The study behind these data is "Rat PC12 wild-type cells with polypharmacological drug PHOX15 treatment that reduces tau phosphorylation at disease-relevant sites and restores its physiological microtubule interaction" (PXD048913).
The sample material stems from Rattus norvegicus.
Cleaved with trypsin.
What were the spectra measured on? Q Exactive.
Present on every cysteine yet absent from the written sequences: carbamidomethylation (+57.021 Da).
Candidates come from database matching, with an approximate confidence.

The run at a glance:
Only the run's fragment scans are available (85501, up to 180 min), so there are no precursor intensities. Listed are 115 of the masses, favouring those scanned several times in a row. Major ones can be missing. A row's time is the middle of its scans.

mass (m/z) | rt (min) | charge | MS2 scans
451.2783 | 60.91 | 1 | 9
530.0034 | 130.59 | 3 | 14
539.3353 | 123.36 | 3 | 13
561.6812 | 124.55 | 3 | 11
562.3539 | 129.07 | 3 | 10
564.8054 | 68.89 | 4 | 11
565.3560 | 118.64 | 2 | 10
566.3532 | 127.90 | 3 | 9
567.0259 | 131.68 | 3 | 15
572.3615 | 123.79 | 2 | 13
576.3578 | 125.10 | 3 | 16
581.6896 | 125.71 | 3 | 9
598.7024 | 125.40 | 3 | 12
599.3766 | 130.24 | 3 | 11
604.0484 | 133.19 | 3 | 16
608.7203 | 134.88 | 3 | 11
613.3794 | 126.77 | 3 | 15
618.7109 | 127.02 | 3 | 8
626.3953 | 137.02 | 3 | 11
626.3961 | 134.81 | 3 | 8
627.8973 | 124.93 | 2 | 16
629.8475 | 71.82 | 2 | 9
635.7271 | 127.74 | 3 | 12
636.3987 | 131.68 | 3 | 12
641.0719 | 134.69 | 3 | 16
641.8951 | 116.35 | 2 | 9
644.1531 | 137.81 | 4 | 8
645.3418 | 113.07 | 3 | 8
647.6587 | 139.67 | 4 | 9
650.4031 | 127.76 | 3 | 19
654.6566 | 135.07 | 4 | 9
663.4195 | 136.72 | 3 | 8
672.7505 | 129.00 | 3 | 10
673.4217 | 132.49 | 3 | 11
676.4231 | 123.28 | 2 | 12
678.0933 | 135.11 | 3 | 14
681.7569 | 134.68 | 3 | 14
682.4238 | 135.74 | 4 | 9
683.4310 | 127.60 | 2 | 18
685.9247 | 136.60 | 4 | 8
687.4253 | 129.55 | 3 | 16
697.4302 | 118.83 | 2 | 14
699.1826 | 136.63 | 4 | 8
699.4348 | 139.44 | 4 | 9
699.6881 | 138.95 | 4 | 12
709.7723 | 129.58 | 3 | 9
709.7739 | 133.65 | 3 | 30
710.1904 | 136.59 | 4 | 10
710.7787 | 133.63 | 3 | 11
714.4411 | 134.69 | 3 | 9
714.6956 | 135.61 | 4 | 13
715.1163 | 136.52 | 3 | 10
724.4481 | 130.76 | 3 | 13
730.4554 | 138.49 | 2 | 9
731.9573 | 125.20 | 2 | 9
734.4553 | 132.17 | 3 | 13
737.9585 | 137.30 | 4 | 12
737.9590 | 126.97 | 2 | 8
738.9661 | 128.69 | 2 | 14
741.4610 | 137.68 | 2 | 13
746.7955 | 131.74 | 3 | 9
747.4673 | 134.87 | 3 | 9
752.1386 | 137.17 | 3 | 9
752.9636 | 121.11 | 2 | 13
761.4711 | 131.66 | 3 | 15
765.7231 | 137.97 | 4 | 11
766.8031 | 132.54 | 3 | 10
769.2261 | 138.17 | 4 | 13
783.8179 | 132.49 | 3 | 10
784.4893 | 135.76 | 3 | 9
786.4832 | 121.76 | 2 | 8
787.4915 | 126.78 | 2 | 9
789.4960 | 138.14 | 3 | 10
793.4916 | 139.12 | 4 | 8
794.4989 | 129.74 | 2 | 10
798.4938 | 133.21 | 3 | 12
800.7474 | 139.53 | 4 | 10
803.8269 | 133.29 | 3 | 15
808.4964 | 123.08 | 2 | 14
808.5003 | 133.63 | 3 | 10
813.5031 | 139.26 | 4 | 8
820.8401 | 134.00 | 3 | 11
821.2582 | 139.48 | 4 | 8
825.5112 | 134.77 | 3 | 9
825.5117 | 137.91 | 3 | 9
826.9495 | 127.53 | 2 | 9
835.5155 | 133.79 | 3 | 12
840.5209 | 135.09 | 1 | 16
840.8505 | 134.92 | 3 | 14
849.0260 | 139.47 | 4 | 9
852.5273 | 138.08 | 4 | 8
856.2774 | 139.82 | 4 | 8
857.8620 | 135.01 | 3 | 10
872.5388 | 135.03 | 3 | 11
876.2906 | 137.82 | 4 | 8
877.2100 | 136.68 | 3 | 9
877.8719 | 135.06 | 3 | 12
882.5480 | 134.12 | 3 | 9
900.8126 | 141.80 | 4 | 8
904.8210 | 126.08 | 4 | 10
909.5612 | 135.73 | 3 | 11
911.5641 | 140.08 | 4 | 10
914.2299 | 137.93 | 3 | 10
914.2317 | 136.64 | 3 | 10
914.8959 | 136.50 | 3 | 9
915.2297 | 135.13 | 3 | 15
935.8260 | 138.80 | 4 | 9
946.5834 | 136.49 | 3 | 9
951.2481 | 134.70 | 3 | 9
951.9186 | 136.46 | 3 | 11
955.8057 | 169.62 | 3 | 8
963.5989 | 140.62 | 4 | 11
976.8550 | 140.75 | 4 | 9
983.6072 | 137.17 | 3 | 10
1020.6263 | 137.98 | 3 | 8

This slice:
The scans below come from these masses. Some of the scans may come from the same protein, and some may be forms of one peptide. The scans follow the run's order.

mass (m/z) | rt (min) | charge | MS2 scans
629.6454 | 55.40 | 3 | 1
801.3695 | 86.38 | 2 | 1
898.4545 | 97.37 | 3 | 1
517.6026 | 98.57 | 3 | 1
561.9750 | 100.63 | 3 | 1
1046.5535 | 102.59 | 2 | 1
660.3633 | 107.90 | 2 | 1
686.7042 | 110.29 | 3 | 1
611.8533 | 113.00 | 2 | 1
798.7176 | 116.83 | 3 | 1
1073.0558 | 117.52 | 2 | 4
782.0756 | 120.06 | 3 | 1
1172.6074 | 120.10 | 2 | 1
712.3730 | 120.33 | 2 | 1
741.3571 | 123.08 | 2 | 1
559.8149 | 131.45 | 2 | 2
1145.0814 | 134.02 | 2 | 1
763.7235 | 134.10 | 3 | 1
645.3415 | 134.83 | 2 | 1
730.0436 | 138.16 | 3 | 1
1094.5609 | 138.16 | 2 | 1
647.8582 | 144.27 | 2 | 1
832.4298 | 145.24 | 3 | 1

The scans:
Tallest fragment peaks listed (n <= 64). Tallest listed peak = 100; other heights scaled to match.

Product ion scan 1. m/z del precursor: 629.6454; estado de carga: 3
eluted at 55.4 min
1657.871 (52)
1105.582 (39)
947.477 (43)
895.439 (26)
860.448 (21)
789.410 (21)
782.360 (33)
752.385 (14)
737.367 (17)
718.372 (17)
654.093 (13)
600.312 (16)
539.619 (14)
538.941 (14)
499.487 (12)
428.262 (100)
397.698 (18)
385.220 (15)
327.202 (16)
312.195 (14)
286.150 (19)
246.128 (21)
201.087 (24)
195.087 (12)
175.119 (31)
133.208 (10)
Rank 1: CLHSVGQPLTGHGDPVGR (90%)
From: Phosphoenolpyruvate carboxykinase [GTP], mitochondrial (Pck2, F1LQJ7)
Fragment matches:
ion	m/z
y1	175.119
internal GH	195.087
a2	246.128
y8^2+	397.698
y4	428.262
y6	600.312
y7	737.367
b7	782.360
y9	895.439
y11	1105.582

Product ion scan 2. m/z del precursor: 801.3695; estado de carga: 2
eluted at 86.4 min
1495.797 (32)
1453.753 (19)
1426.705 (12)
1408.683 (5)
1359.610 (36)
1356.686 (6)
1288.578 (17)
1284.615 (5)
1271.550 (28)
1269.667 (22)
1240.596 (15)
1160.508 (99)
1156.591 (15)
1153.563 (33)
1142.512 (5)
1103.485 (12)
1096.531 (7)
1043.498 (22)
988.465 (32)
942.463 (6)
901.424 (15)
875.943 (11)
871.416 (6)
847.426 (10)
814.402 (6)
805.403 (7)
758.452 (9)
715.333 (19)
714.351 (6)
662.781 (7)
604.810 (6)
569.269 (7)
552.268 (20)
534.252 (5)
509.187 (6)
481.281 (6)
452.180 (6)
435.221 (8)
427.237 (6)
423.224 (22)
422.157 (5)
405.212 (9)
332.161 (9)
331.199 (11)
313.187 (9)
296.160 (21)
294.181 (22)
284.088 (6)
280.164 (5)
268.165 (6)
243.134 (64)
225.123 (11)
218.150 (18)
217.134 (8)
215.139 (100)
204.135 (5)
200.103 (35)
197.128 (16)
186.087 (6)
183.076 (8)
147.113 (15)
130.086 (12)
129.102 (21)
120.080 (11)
Rank 1: EIAQGDSVSYEEFK (98%)
From: Lysophosphatidylcholine acyltransferase 2 (Lpcat2, P0C1Q3)
Fragment matches:
ion	m/z
imm(F)	120.080
y1-H2O	129.102
y1-NH3	130.086
y1	147.113
internal QG	186.087
internal AQ	200.103
a2	215.139
b2-H2O	225.123
b2	243.134
y2	294.181
b3-H2O	296.160
internal IAQ	313.187
y3-H2O	405.212
internal YEE	422.157
y3	423.224
internal SYEE	509.187
y4-H2O	534.252
y4	552.268
y5	715.333
y7	901.424
y8	988.465
y9	1103.485
y10-H2O	1142.512
y10	1160.508
y11-NH3	1271.550
y11	1288.578
y12	1359.610
Probably mixed in: FPSLLTHNENMVAK, charge 2, m/z 800.91; its peaks: y2 218.150, b3 332.161, y9 1043.498, b10 1153.563, y11 1269.667, y13 1453.753

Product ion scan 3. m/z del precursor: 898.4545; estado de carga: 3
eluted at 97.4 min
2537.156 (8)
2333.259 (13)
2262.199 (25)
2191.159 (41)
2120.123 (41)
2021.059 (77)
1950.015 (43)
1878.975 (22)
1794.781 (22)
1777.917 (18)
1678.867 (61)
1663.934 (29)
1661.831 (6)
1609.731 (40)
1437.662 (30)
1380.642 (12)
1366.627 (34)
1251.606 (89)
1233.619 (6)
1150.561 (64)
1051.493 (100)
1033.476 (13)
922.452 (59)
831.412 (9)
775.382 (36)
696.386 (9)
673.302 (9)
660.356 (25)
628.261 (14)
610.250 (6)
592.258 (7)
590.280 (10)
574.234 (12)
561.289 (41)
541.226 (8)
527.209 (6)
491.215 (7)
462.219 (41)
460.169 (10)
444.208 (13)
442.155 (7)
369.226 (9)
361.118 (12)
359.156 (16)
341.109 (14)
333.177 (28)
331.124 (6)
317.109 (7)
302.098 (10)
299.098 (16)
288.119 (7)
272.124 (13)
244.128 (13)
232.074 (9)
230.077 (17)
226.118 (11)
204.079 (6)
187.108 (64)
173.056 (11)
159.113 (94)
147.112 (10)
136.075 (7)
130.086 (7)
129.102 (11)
Rank 1: CAEAAAVAATVPGSGVGDSGLRPPMVPR (90%)
From: Lysophosphatidylcholine acyltransferase 2 (Lpcat2, P0C1Q3)
Fragment matches:
ion	m/z
a2	204.079
b2	232.074
internal AEA	272.124
internal GDSG	317.109
b3	361.118
b6	574.234
b7	673.302
y6	696.386
y17-NH3^2+	831.412
b27-NH3^2+	1251.606
y17-NH3	1661.831
y17	1678.867
y18	1777.917
y19	1878.975
y20	1950.015
y21	2021.059
y22	2120.123
y23	2191.159
y24	2262.199
y25	2333.259
Probably mixed in: SVGDGETVEFDVVEGEK, charge 2, m/z 898.41; its peaks: y1 147.112, b2 187.108, b3 244.128, y3 333.177, b4 359.156, y4 462.219, y5 561.289, y6 660.356, y7 775.382, y8 922.452, y9 1051.493, y10 1150.561, y12 1380.642, y15 1609.731

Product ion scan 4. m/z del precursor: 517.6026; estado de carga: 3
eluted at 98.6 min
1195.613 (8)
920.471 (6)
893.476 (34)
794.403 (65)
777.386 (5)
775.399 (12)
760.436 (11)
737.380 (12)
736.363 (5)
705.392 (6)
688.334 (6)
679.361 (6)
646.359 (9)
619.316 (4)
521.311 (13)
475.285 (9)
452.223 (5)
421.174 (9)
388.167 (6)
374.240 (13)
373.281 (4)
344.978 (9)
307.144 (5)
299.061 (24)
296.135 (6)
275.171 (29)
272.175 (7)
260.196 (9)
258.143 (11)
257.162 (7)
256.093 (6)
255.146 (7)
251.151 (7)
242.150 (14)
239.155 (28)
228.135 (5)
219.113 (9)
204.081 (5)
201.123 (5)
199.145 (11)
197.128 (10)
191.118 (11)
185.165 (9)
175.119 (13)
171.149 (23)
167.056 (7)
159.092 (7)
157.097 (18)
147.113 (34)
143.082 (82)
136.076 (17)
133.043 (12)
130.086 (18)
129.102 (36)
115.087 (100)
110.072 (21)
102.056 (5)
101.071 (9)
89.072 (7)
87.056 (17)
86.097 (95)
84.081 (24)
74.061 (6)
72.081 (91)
Rank 1: (carb)-LASHLNLAMCHLK (70%)
From: Peptidyl-prolyl cis-trans isomerase FKBP4 (Fkbp4, Q9QVC8), if the peptide is right
Fragment matches:
ion	m/z
y1^2+	74.061
imm(K-NH3)	84.081
imm(L/I)	86.097
imm(N)	87.056
imm(H)	110.072
a1	129.102
y1-NH3	130.086
imm(C(cam))	133.043
y1	147.113
b1	157.097
b2	228.135
y2	260.196
internal ASH	296.135
b4	452.223
b6	679.361
y5	688.334
b7-NH3	775.399

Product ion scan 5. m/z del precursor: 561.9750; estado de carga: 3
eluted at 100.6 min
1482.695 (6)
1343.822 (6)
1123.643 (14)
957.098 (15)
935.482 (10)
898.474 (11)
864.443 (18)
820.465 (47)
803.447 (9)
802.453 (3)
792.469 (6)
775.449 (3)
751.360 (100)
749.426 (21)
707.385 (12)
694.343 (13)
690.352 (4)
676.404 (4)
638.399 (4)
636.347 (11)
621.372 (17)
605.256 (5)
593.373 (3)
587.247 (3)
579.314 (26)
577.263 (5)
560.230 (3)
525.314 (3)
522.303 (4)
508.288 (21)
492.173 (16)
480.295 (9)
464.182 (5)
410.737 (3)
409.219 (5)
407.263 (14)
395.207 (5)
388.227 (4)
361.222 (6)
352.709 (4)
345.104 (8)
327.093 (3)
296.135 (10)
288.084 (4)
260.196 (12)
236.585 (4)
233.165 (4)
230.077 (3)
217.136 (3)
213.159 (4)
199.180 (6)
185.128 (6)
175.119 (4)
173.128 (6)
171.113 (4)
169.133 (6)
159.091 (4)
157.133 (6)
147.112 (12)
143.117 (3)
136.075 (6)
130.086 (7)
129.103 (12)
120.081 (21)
Rank 1: LGTHVLQALGDGDFIK (99%)
From: Phosphoenolpyruvate carboxykinase [GTP], mitochondrial (Pck2, F1LQJ7)
Fragment matches:
ion	m/z
imm(F)	120.081
y1-H2O	129.103
y1-NH3	130.086
a2	143.117
y1	147.112
internal AL-CO	157.133
b2	171.113
internal AL	185.128
internal VL	213.159
internal GDG	230.077
y2	260.196
internal DGD	288.084
internal GTH	296.135
internal GDGD	345.104
y3	407.263
b4	409.219
b8^2+	410.737
a5	480.295
b5	508.288
y5	579.314
a6	593.373
b6	621.372
y6	694.343
b7	749.426
y7	751.360
a8	792.469
b8-H2O	802.453
b8-NH3	803.447
b8	820.465
y8	864.443
y9	935.482

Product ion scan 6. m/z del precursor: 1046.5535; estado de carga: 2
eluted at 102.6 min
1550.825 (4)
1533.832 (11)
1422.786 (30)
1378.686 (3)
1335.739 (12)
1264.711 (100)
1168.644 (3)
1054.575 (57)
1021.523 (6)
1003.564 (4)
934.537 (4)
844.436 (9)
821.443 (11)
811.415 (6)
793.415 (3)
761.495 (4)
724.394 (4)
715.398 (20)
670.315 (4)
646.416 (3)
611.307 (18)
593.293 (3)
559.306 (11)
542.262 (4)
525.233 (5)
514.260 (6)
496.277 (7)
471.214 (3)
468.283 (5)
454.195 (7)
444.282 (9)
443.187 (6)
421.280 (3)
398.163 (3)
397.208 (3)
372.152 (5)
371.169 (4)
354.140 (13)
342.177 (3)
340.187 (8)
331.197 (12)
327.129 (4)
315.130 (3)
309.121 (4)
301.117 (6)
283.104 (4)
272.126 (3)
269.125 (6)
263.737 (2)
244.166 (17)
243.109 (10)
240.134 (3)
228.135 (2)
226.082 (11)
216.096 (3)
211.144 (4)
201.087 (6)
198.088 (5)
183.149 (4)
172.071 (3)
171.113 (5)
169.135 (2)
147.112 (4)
Rank 1: VAENGAQSAPLPLEGVDISPK (99%)
From: Peptidyl-prolyl cis-trans isomerase FKBP4 (Fkbp4, Q9QVC8)
Fragment matches:
ion	m/z
y1	147.112
b2	171.113
internal NG	172.071
internal PL-CO	183.149
internal QS-H2O	198.088
internal AE	201.087
internal PL	211.144
internal QS	216.096
internal NGA	243.109
y2	244.166
internal GVD	272.126
internal AEN	315.130
y3	331.197
internal PLE	340.187
internal NGAQ	371.169
internal AENG	372.152
internal PLEG	397.208
internal PLPL	421.280
y4	444.282
b5-NH3	454.195
b5	471.214
internal PLEGV	496.277
a6	514.260
b6-NH3	525.233
b6	542.262
y5	559.306
b7	670.315
y7	715.398
y8	844.436
y10	1054.575
y12	1264.711
y13	1335.739
y14	1422.786
y15-NH3	1533.832
y15	1550.825

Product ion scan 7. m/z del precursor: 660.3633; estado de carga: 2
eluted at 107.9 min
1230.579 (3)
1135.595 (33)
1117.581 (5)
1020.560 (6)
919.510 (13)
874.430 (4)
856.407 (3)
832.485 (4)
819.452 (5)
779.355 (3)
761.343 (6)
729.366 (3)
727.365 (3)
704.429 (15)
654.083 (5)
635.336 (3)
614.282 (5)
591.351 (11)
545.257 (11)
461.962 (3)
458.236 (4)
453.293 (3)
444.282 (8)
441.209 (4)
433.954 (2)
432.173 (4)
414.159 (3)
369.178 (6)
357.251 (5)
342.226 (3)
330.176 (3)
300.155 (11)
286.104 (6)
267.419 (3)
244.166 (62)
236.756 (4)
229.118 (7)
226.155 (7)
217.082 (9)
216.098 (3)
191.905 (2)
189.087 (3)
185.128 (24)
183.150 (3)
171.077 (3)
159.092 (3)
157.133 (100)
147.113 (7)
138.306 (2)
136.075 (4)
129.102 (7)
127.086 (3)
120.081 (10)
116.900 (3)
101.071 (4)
Rank 1: AIDTSQLFSIPK (99%)
From: Phosphoenolpyruvate carboxykinase [GTP], mitochondrial (Pck2, F1LQJ7)
Fragment matches:
ion	m/z
imm(Q)	101.071
imm(F)	120.081
y1-H2O	129.102
y1	147.113
a2	157.133
internal TS-H2O	171.077
b2	185.128
internal TS	189.087
internal SQ	216.098
internal DT	217.082
y2-H2O	226.155
internal ID	229.118
y2	244.166
b3	300.155
y3	357.251
internal DTSQ	432.173
y4	444.282
y5	591.351
y6	704.429
b7	729.366
y7	832.485
y8	919.510
y9	1020.560
y10-H2O	1117.581
y10	1135.595

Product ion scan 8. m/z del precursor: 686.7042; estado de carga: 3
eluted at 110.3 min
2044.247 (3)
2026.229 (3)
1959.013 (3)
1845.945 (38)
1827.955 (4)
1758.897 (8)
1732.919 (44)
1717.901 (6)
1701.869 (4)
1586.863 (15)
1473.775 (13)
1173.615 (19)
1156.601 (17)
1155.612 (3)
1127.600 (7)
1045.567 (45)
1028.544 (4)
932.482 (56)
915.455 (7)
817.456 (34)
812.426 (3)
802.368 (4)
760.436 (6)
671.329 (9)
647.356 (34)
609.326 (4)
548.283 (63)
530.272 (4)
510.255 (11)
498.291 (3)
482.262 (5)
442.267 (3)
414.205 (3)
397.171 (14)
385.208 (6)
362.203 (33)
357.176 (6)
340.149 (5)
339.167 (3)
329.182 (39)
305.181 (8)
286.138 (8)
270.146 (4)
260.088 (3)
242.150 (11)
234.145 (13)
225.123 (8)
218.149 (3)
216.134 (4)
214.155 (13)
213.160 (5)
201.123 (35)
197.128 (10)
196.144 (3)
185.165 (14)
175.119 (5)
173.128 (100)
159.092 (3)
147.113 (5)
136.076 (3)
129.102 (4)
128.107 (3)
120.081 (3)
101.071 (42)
Rank 1: VLSGDLSQLPAGVRDFVER (90%)
From: Phosphoenolpyruvate carboxykinase [GTP], mitochondrial (Pck2, F1LQJ7)
Fragment matches:
ion	m/z
imm(Q)	101.071
imm(F)	120.081
y1	175.119
a2	185.165
b2	213.160
y10-H2O	1127.600
y13	1473.775
y14	1586.863
y15	1701.869
y16	1758.897
y17-H2O	1827.955
y17	1845.945
y18	1959.013
Probably mixed in: SIQLDGLVWGASK, charge 2, m/z 687.38; its peaks: y1 147.113, b2 201.123, y2 234.145, y3 305.181, b3 329.182, y4 362.203, b4 442.267, y5 548.283, y7 760.436, y8 817.456, y9 932.482, y10 1045.567

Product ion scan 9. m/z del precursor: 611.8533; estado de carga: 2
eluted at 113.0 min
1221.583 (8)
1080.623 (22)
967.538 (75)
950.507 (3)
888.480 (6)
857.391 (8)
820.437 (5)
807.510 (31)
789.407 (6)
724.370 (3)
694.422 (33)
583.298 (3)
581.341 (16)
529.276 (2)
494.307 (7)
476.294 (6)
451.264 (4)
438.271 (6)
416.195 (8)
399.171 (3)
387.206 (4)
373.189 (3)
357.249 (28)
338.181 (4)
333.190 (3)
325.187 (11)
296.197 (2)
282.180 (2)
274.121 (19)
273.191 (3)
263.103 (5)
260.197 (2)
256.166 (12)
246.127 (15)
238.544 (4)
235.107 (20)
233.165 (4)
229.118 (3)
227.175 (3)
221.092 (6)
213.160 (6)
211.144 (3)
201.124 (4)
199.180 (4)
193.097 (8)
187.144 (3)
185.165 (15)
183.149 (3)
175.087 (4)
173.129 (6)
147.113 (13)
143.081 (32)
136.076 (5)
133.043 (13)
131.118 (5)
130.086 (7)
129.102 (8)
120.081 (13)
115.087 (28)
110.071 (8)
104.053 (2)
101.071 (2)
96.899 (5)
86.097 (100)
Rank 1: (carb)-VICILSHPIK (85%)
From: Rab GDP dissociation inhibitor beta (Gdi2, P50399)
Fragment matches:
ion	m/z
imm(L/I)	86.097
imm(H)	110.071
a1	115.087
y1-H2O	129.102
y1-NH3	130.086
imm(C(cam))	133.043
b1	143.081
y1	147.113
internal LS-CO	173.129
internal PI-CO	183.149
internal IL-CO	199.180
internal LS	201.124
internal PI	211.144
internal IL	227.175
internal IC-CO	246.127
b2	256.166
y2	260.197
internal IC	274.121
internal LSH	338.181
y3	357.249
internal ICI	387.206
b3	416.195
internal ILSH	451.264
y4-H2O	476.294
y4	494.307
b4	529.276
y5	581.341
y6	694.422
y7	807.510
y8-NH3	950.507
y8	967.538
y9	1080.623

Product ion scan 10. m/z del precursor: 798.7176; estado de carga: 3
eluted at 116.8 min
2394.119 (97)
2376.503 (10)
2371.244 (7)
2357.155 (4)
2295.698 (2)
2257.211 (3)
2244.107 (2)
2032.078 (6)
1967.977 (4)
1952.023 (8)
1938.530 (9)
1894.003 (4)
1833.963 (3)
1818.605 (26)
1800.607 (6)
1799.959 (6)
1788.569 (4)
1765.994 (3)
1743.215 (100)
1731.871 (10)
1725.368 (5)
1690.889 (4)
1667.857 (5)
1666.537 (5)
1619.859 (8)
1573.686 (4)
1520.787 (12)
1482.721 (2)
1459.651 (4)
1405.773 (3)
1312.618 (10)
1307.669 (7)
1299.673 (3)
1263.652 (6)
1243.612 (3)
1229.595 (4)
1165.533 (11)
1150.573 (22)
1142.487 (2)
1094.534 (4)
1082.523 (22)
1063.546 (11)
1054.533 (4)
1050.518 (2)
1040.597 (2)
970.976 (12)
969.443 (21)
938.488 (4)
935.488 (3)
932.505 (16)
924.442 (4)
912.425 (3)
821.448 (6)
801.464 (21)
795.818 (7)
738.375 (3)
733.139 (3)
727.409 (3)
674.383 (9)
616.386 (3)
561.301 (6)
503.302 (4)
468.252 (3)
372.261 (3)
Rank 1: (pyro)-QLPFRGDDGIFDDNFIEERK (90%)
From: Sorting nexin-3 (Snx3, Q5U211)
Fragment matches:
ion	m/z
y7^2+	468.252
y4	561.301
y5	674.383
y6	821.448
b8	912.425
y7	935.488
b9	969.443
y8	1050.518
a10	1054.533
b10	1082.523
y9	1165.533
b11	1229.595
y10	1312.618
b13	1459.651
y12	1482.721
b14	1573.686
Probably mixed in: KEIIQDVTLHDLDVANARPQGGQDILSMMGQLMKPK, charge 5, m/z 798.82; its peaks: y3 372.261, y4 503.302, y5 616.386, y7 801.464, y8 932.505, b9 1040.597, y9 1063.546, y10 1150.573, b12 1405.773, b13 1520.787, b14 1619.859, b18 2032.078, b22 2371.244

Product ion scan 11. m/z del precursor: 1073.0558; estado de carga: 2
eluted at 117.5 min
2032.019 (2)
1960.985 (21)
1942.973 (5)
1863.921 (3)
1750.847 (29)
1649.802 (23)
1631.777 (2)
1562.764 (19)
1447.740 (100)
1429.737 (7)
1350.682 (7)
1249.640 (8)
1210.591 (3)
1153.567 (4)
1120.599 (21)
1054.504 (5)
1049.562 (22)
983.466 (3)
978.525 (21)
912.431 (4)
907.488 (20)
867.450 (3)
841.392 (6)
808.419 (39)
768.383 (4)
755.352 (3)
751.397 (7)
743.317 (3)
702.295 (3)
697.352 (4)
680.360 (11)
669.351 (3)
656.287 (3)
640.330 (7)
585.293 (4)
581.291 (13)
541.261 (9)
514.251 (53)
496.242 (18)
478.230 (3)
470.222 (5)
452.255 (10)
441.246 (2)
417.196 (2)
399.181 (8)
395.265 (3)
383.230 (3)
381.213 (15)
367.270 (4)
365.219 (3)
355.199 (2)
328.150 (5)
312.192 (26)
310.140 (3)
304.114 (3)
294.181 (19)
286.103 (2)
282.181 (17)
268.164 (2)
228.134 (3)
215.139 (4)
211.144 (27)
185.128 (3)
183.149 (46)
Rank 1: LAPITSDPTEAAAVGAVEASFK (99%)
From: Pyruvate kinase (Pkm, A0A8I6G5T6)
Fragment matches:
ion	m/z
internal PI-CO	183.149
b2	185.128
internal PI	211.144
internal IT	215.139
internal AVG	228.134
b3	282.181
internal TSD-H2O	286.103
y2	294.181
internal TSD	304.114
internal PTE-H2O	310.140
internal PIT	312.192
internal PTE	328.150
a4	367.270
y3	381.213
internal APIT	383.230
b4	395.265
internal ITSD	417.196
internal PTEAA	470.222
internal PITSD	514.251
internal PTEAAA	541.261
y5	581.291
y6	680.360
y7	751.397
y8	808.419
y9	907.488
y10	978.525
y11	1049.562
y12	1120.599
y13	1249.640
y14	1350.682
y15-H2O	1429.737
y15	1447.740
y16	1562.764
y17-H2O	1631.777
y17	1649.802
y18	1750.847
y19	1863.921
y20-H2O	1942.973
y20	1960.985
y21	2032.019

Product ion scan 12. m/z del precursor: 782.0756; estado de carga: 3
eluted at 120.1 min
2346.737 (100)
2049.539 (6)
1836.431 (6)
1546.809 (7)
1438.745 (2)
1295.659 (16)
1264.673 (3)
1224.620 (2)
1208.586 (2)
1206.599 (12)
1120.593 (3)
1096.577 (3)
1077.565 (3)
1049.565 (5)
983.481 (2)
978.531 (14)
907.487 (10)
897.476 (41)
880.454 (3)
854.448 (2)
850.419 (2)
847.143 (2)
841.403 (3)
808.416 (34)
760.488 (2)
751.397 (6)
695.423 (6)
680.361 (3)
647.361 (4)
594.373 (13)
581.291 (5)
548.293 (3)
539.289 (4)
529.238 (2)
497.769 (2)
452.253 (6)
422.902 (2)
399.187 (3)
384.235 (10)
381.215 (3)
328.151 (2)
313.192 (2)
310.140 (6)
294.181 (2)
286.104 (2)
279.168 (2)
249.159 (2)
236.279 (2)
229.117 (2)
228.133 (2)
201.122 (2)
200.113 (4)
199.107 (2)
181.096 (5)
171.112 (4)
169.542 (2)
Against scan 11, the neutral mass is about 199.11 Da heavier. Recurring here: that scan's y5, y6, y7, y8, y9, y10, y11 and y12. Moved by the same mass: scan 11's b2 to 384.235 (b3 here), b4 to 594.373 (b5 here).
Rank 1: (carb)-RLAPITSDPTEAAAVGAVEASFK (85%)
From: Pyruvate kinase (Pkm, A0A8I6G5T6)
Fragment matches:
ion	m/z
internal AV	171.112
internal PT-H2O	181.096
internal PT	199.107
b1	200.113
internal VE-CO	201.122
internal AVG	228.133
internal VE	229.117
y2	294.181
internal PTE-H2O	310.140
internal PTE	328.151
y3	381.215
b3	384.235
internal PTEA	399.187
y4	452.253
b9^2+	497.769
b10-H2O^2+	539.289
b10^2+	548.293
y5	581.291
b5	594.373
y6	680.361
b6	695.423
y7	751.397
y8	808.416
b8-NH3	880.454
b8	897.476
y9	907.487
y10	978.531
y11	1049.565
b10-H2O	1077.565
y12	1120.593
b11-H2O	1206.599
b11	1224.620
b12	1295.659

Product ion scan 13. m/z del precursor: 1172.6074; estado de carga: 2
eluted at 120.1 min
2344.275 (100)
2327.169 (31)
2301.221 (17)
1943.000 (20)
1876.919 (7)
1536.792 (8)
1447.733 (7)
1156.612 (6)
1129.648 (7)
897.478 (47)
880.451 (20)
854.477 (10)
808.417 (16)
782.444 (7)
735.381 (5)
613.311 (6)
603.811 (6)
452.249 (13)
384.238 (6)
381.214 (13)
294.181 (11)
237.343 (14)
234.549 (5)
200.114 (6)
Rank 1: (carb)-RLAPITSDPTEAAAVGAVEASFK (40%)
From: Pyruvate kinase (Pkm, A0A8I6G5T6), if the peptide is right
Fragment matches:
ion	m/z
b1	200.114
y2	294.181
y3	381.214
b3	384.238
y4	452.249
b11-H2O^2+	603.811
b7	782.444
y8	808.417
b8-NH3	880.451
b8	897.478
y15	1447.733
b15	1536.792
y20-H2O	1943.000

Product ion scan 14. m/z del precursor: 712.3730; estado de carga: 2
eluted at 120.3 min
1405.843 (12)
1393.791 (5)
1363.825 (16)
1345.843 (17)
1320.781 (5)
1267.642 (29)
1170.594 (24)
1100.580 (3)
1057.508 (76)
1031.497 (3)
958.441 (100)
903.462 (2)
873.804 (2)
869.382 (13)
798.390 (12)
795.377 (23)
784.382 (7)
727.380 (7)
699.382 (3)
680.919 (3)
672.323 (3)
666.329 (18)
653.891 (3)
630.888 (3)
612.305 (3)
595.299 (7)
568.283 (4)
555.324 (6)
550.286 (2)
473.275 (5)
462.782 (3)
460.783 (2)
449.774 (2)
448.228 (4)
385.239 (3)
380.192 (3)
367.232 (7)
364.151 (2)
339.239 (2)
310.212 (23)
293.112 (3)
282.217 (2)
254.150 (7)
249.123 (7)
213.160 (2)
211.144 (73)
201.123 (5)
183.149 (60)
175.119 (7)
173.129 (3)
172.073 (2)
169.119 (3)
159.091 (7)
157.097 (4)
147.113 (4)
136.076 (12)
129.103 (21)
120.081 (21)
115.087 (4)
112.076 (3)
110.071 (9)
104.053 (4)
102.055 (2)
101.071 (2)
Rank 1: GVPLVYEAFSWR (99%)
From: Phosphoenolpyruvate carboxykinase [GTP], mitochondrial (Pck2, F1LQJ7)
Fragment matches:
ion	m/z
imm(E)	102.055
imm(F)	120.081
a2	129.103
imm(Y)	136.076
b2	157.097
imm(W)	159.091
y1	175.119
internal PL-CO	183.149
internal PL	211.144
internal LV	213.160
b3	254.150
internal YE	293.112
internal VPL	310.212
a4	339.239
internal YEA	364.151
b4	367.232
y3	448.228
internal PLVY	473.275
y4	595.299
y5	666.329
y6	795.377
y7	958.441
y8	1057.508
y9	1170.594
y10	1267.642

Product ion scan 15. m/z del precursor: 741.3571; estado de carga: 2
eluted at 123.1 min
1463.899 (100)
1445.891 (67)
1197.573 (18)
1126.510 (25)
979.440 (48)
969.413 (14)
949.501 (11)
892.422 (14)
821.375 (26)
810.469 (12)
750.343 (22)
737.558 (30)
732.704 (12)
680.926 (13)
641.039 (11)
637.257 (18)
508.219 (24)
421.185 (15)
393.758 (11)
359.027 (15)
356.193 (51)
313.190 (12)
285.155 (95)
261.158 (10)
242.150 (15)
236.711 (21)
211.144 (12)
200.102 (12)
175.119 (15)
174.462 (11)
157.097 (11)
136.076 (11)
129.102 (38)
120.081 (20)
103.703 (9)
Rank 1: (carb)-LQAFSAAIESCNK (90%)
From: Peptidyl-prolyl cis-trans isomerase FKBP4 (Fkbp4, Q9QVC8)
Fragment matches:
ion	m/z
imm(F)	120.081
a1	129.102
b1	157.097
internal QA	200.102
y2	261.158
b2	285.155
b3	356.193
y3	421.185
y4	508.219
y5	637.257
y6	750.343
y7	821.375
y8	892.422
y9	979.440
y10	1126.510
y11	1197.573

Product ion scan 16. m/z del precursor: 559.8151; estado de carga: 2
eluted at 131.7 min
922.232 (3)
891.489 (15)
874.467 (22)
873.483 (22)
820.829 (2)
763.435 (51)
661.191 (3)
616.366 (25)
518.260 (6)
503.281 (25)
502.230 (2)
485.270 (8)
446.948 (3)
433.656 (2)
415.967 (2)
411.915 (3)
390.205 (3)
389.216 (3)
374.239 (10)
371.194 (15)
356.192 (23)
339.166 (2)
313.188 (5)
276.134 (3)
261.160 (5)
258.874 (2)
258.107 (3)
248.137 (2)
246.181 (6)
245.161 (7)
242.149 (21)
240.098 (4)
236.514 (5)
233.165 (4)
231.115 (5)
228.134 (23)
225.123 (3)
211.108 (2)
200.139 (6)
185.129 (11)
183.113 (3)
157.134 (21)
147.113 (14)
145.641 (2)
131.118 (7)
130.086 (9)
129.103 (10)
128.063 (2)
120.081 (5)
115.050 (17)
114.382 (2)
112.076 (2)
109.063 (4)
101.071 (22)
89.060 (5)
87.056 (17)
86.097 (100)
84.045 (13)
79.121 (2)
Rank 1: (carb)-ALQFLEQVK (80%)
From: T-complex protein 1 subunit zeta (Cct6a, F7ELS2), if the peptide is right
Fragment matches:
ion	m/z
imm(E-H2O)	84.045
imm(L/I)	86.097
a1	87.056
imm(Q)	101.071
b1	115.050
imm(F)	120.081
y1-H2O	129.103
y1-NH3	130.086
y1	147.113
a2	200.139
b2	228.134
internal FL-CO	233.165
internal EQ-H2O	240.098
internal LQ	242.149
y2	246.181
internal QF-CO	248.137
internal EQ	258.107
internal FL	261.160
internal QF	276.134
b3-NH3	339.166
b3	356.192
internal LEQ	371.194
y3	374.239
internal LQF	389.216
internal FLE	390.205
y4-H2O	485.270
y4	503.281
internal QFLE	518.260
y5	616.366
y6	763.435
y7-H2O	873.483
y7-NH3	874.467
y7	891.489

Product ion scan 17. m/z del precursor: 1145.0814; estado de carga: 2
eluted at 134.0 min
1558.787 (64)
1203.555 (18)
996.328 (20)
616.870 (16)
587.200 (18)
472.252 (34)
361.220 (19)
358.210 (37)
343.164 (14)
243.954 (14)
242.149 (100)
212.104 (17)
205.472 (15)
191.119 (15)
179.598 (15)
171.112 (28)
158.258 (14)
Rank 1: GLAFVQDPDGYWIEILNPNK (90%)
From: Lactoylglutathione lyase (Glo1, Q6P7Q4)
Fragment matches:
ion	m/z
b2	171.112
internal NP	212.104
b3	242.149
y3	358.210
y4	472.252
y13	1558.787

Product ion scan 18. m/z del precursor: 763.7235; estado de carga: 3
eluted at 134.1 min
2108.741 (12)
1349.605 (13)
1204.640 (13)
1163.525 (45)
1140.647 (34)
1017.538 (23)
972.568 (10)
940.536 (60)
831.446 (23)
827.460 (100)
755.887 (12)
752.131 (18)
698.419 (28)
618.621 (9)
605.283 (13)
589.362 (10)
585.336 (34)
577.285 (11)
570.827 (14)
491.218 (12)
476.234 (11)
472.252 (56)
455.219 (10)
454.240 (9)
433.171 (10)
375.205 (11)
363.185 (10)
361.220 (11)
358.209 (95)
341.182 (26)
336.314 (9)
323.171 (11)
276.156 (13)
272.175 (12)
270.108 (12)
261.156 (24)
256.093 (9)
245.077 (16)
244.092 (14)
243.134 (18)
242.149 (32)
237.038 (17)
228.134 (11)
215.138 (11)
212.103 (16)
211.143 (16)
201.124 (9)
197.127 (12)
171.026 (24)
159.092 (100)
Same neutral mass as scan 17, at another charge and at about the same time. Shared peaks include that scan's b3, y3 and y4.
Rank 1: GLAFVQDPDGYWIEILNPNK (90%)
From: Lactoylglutathione lyase (Glo1, Q6P7Q4)
Fragment matches:
ion	m/z
imm(W)	159.092
internal NP	212.103
internal IE-CO	215.138
internal VQ	228.134
b3	242.149
internal IE	243.134
internal QD	244.092
y2	261.156
internal PDG	270.108
y3-NH3	341.182
y3	358.209
internal FVQ	375.205
internal PDGY	433.171
y4-H2O	454.240
y4-NH3	455.219
y4	472.252
y5	585.336
y6	698.419
y7	827.460
y8	940.536
b11	1163.525
b12	1349.605

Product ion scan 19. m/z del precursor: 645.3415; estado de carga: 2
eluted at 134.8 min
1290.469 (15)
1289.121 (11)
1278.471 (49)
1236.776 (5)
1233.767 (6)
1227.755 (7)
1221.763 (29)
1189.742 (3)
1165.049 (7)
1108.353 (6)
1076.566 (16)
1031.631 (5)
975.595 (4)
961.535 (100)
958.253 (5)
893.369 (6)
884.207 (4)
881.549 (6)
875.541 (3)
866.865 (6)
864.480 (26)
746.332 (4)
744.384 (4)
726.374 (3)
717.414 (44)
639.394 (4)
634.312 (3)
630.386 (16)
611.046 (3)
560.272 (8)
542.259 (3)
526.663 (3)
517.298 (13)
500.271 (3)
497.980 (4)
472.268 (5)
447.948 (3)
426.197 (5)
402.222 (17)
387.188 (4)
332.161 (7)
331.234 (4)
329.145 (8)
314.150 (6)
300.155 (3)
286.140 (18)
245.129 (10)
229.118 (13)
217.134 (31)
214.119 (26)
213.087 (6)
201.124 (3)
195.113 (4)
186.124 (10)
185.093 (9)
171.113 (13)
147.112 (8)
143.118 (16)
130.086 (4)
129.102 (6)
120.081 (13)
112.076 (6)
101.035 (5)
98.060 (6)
Rank 1: (carb)-GIDPFSLDALAK (85%)
From: T-complex protein 1 subunit zeta (Cct6a, F7ELS2)
Fragment matches:
ion	m/z
b1	101.035
imm(F)	120.081
y1-H2O	129.102
y1-NH3	130.086
y1	147.112
internal DP-CO	185.093
a2	186.124
y2-NH3	201.124
internal DP	213.087
b2	214.119
internal PF-CO	217.134
internal ID	229.118
internal PF	245.129
internal LDA	300.155
internal PFS-H2O	314.150
b3	329.145
y3	331.234
internal PFS	332.161
internal SLDA	387.188
b4	426.197
y9-H2O^2+	472.268
y5-NH3	500.271
y5	517.298
internal PFSLD	560.272
y6	630.386
y7	717.414
y8	864.480
y9	961.535
y10	1076.566

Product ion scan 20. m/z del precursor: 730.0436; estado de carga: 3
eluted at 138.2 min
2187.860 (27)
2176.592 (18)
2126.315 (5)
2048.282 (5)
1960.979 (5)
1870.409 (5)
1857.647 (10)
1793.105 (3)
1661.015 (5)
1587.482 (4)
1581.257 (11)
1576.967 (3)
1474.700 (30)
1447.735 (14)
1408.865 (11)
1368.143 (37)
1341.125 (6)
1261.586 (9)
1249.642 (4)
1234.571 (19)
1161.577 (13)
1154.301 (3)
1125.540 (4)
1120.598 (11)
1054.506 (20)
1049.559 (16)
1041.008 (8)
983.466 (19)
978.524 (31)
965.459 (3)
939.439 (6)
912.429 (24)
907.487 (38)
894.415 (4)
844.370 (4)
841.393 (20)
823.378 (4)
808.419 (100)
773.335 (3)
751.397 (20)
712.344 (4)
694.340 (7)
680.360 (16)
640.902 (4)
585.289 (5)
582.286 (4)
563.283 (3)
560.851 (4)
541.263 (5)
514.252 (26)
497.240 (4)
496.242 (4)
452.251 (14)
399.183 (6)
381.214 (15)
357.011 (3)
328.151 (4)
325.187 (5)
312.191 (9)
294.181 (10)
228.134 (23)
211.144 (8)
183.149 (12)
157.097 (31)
Compared with scan 11, the neutral mass is about 43.01 Da heavier. Shared peaks include that scan's y8, y9, y10, y11, y12, y13, y15 and y20. Shifted by that mass: that scan's b2 to 228.134, b3 to 325.187.
Rank 1: (carb)-LAPITSDPTEAAAVGAVEASFK (90%)
From: Pyruvate kinase (Pkm, A0A8I6G5T6)
Fragment matches:
ion	m/z
b1	157.097
internal PI-CO	183.149
internal PI	211.144
b2	228.134
y2	294.181
internal PIT	312.191
b3	325.187
internal PTE	328.151
y3	381.214
y4	452.251
internal PITSD	514.252
internal PTEAAA	541.263
y5-H2O	563.283
y6	680.360
y7	751.397
y8	808.419
y9	907.487
y10	978.524
y11	1049.559
y12	1120.598
y13	1249.642
y15	1447.735
y20	1960.979

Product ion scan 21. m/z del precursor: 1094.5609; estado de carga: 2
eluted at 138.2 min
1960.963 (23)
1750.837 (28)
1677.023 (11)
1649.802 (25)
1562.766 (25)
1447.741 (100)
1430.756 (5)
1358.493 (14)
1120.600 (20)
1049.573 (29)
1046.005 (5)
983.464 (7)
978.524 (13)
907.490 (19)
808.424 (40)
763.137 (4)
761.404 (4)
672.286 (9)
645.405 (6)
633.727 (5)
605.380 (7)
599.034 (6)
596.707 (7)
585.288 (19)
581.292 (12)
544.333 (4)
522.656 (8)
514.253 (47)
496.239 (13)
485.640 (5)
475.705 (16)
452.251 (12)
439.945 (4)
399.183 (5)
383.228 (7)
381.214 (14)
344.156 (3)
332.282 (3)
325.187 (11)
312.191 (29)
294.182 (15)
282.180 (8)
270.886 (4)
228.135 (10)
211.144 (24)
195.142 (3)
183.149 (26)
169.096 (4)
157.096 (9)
Same neutral mass as scan 20, in a different charge state and at about the same time. The peaks in common include that scan's y3, y4, y8, y9, y10, y11, y12 and y15.
Rank 1: (carb)-LAPITSDPTEAAAVGAVEASFK (85%)
From: Pyruvate kinase (Pkm, A0A8I6G5T6)
Fragment matches:
ion	m/z
b1	157.096
internal AP	169.096
internal PI-CO	183.149
internal PI	211.144
b2	228.135
internal API	282.180
y2	294.182
internal PIT	312.191
b3	325.187
y3	381.214
internal APIT	383.228
y4	452.251
internal PITSD	514.253
y5	581.292
y8	808.424
y9	907.490
y10	978.524
y11	1049.573
y12	1120.600
y15	1447.741
y16	1562.766
y17	1649.802
y18	1750.837

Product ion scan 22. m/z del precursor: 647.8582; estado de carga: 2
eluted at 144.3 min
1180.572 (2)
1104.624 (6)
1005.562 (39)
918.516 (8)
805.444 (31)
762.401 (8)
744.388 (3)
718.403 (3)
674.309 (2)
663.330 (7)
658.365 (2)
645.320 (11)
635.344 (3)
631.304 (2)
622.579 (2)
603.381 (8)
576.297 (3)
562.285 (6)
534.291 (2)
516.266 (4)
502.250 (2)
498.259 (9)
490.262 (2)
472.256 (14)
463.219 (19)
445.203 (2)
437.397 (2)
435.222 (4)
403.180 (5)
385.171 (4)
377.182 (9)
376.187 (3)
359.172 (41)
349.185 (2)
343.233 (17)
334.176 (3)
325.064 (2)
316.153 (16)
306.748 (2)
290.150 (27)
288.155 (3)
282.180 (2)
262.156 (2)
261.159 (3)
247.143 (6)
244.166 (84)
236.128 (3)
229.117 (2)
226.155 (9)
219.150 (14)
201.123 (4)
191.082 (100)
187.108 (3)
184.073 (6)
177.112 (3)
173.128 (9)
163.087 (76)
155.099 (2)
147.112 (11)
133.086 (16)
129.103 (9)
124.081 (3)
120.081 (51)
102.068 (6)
Rank 1: (carb)-FVSISDLFVPK (90%)
From: Rab GDP dissociation inhibitor beta (Gdi2, P50399)
Fragment matches:
ion	m/z
imm(F)	120.081
y1-H2O	129.103
y1	147.112
a1	163.087
internal SI-CO	173.128
internal VS	187.108
b1	191.082
internal SI	201.123
internal FV-CO	219.150
y2-H2O	226.155
internal DL	229.117
y2	244.166
internal FV	247.143
internal LF	261.159
a2	262.156
internal SIS	288.155
b2	290.150
y3	343.233
a3	349.185
b3-H2O	359.172
internal DLF	376.187
b3	377.182
internal SISD	403.180
internal SDLF	463.219
b4-H2O	472.256
b4	490.262
y5	603.381
b6-H2O	674.309
y6	718.403
y7	805.444
y8	918.516
y9	1005.562
y10	1104.624

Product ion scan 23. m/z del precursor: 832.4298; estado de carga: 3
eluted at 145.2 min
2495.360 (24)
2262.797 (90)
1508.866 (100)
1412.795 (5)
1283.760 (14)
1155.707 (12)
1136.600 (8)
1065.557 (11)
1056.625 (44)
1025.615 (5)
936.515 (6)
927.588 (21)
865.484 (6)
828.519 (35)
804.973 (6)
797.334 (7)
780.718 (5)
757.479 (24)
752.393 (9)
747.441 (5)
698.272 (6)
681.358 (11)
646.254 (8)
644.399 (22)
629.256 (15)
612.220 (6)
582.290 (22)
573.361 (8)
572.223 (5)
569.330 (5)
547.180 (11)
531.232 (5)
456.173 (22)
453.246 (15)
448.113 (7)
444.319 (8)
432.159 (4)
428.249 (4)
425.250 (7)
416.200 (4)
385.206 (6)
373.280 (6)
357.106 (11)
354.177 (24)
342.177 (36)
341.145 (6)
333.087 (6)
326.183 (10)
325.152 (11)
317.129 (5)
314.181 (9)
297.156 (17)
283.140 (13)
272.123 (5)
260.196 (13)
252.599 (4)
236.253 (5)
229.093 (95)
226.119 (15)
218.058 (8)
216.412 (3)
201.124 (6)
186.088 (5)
Rank 1: (carb)-NAIDDGCVVPGAGAVEVALAEALIK (90%)
From: T-complex protein 1 subunit zeta (Cct6a, F7ELS2)
Fragment matches:
ion	m/z
internal GAG	186.088
internal GC	218.058
internal PGA	226.119
b2	229.093
y2	260.196
internal AEA	272.123
internal PGAG	283.140
a3	314.181
internal GCV	317.129
b3-NH3	325.152
internal DGC	333.087
b3	342.177
internal PGAGA	354.177
y3	373.280
internal ALAE	385.206
y4	444.319
internal DDGC	448.113
internal PGAGAV	453.246
b5	572.223
y5	573.361
b6-NH3	612.220
b6	629.256
y6	644.399
y7	757.479
y8	828.519
y9	927.588
y10	1056.625
y11	1155.707
y13	1283.760
y16	1508.866

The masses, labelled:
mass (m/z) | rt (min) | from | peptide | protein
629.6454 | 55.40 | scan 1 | CLHSVGQPLTGHGDPVGR | Pck2
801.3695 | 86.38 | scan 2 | EIAQGDSVSYEEFK | Lpcat2
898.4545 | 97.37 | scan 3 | CAEAAAVAATVPGSGVGDSGLRPPMVPR | Lpcat2
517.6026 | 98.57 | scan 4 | (carb)-LASHLNLAMCHLK (uncertain) | Fkbp4, if the peptide is right
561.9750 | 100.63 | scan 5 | LGTHVLQALGDGDFIK | Pck2
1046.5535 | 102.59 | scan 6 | VAENGAQSAPLPLEGVDISPK | Fkbp4
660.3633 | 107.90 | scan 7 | AIDTSQLFSIPK | Pck2
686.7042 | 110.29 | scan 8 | VLSGDLSQLPAGVRDFVER | Pck2
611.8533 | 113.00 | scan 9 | (carb)-VICILSHPIK | Gdi2
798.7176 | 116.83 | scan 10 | (pyro)-QLPFRGDDGIFDDNFIEERK | Snx3
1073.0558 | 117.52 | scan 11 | LAPITSDPTEAAAVGAVEASFK | Pkm
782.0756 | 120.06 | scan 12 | (carb)-RLAPITSDPTEAAAVGAVEASFK | Pkm
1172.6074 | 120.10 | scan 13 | (carb)-RLAPITSDPTEAAAVGAVEASFK (only a guess) | Pkm, if the peptide is right
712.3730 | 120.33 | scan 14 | GVPLVYEAFSWR | Pck2
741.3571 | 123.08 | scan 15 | (carb)-LQAFSAAIESCNK | Fkbp4
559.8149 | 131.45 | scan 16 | (carb)-ALQFLEQVK (uncertain) | Cct6a, if the peptide is right
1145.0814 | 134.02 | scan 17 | GLAFVQDPDGYWIEILNPNK | Glo1
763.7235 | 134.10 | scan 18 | GLAFVQDPDGYWIEILNPNK | Glo1
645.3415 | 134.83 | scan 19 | (carb)-GIDPFSLDALAK | Cct6a
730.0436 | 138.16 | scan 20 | (carb)-LAPITSDPTEAAAVGAVEASFK | Pkm
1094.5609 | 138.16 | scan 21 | (carb)-LAPITSDPTEAAAVGAVEASFK | Pkm
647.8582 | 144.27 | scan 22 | (carb)-FVSISDLFVPK | Gdi2
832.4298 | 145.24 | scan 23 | (carb)-NAIDDGCVVPGAGAVEVALAEALIK | Cct6a

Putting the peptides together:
- Scans 1, 5, 7, 8 and 14: 5 peptides of Phosphoenolpyruvate carboxykinase [GTP], mitochondrial (Pck2, F1LQJ7). These scans cover residues 59-77, 221-254, 485-496 and 616-627 of its 667 residues.
- Scans 2 and 3: 2 peptides of Lysophosphatidylcholine acyltransferase 2 (Lpcat2, P0C1Q3). These scans cover residues 4-31 and 474-487 of its 544 residues.
- Scans 6 and 15: 2 peptides of Peptidyl-prolyl cis-trans isomerase FKBP4 (Fkbp4, Q9QVC8). These scans cover residues 8-28 and 332-344 of its 458 residues. Scan 4 may belong here too.
- Scans 9 and 22: 2 peptides of Rab GDP dissociation inhibitor beta (Gdi2, P50399). These scans cover residues 300-309 and 380-390 of its 445 residues.
- Scans 11, 12, 20 and 21: 2 peptides of Pyruvate kinase (Pkm, A0A8I6G5T6). These scans cover residues 420-442 of its 551 residues. Scan 13 may belong here too.
- Scans 19 and 23: 2 peptides of T-complex protein 1 subunit zeta (Cct6a, F7ELS2). These scans cover residues 296-307 and 432-456 of its 563 residues. Scan 16 may belong here too.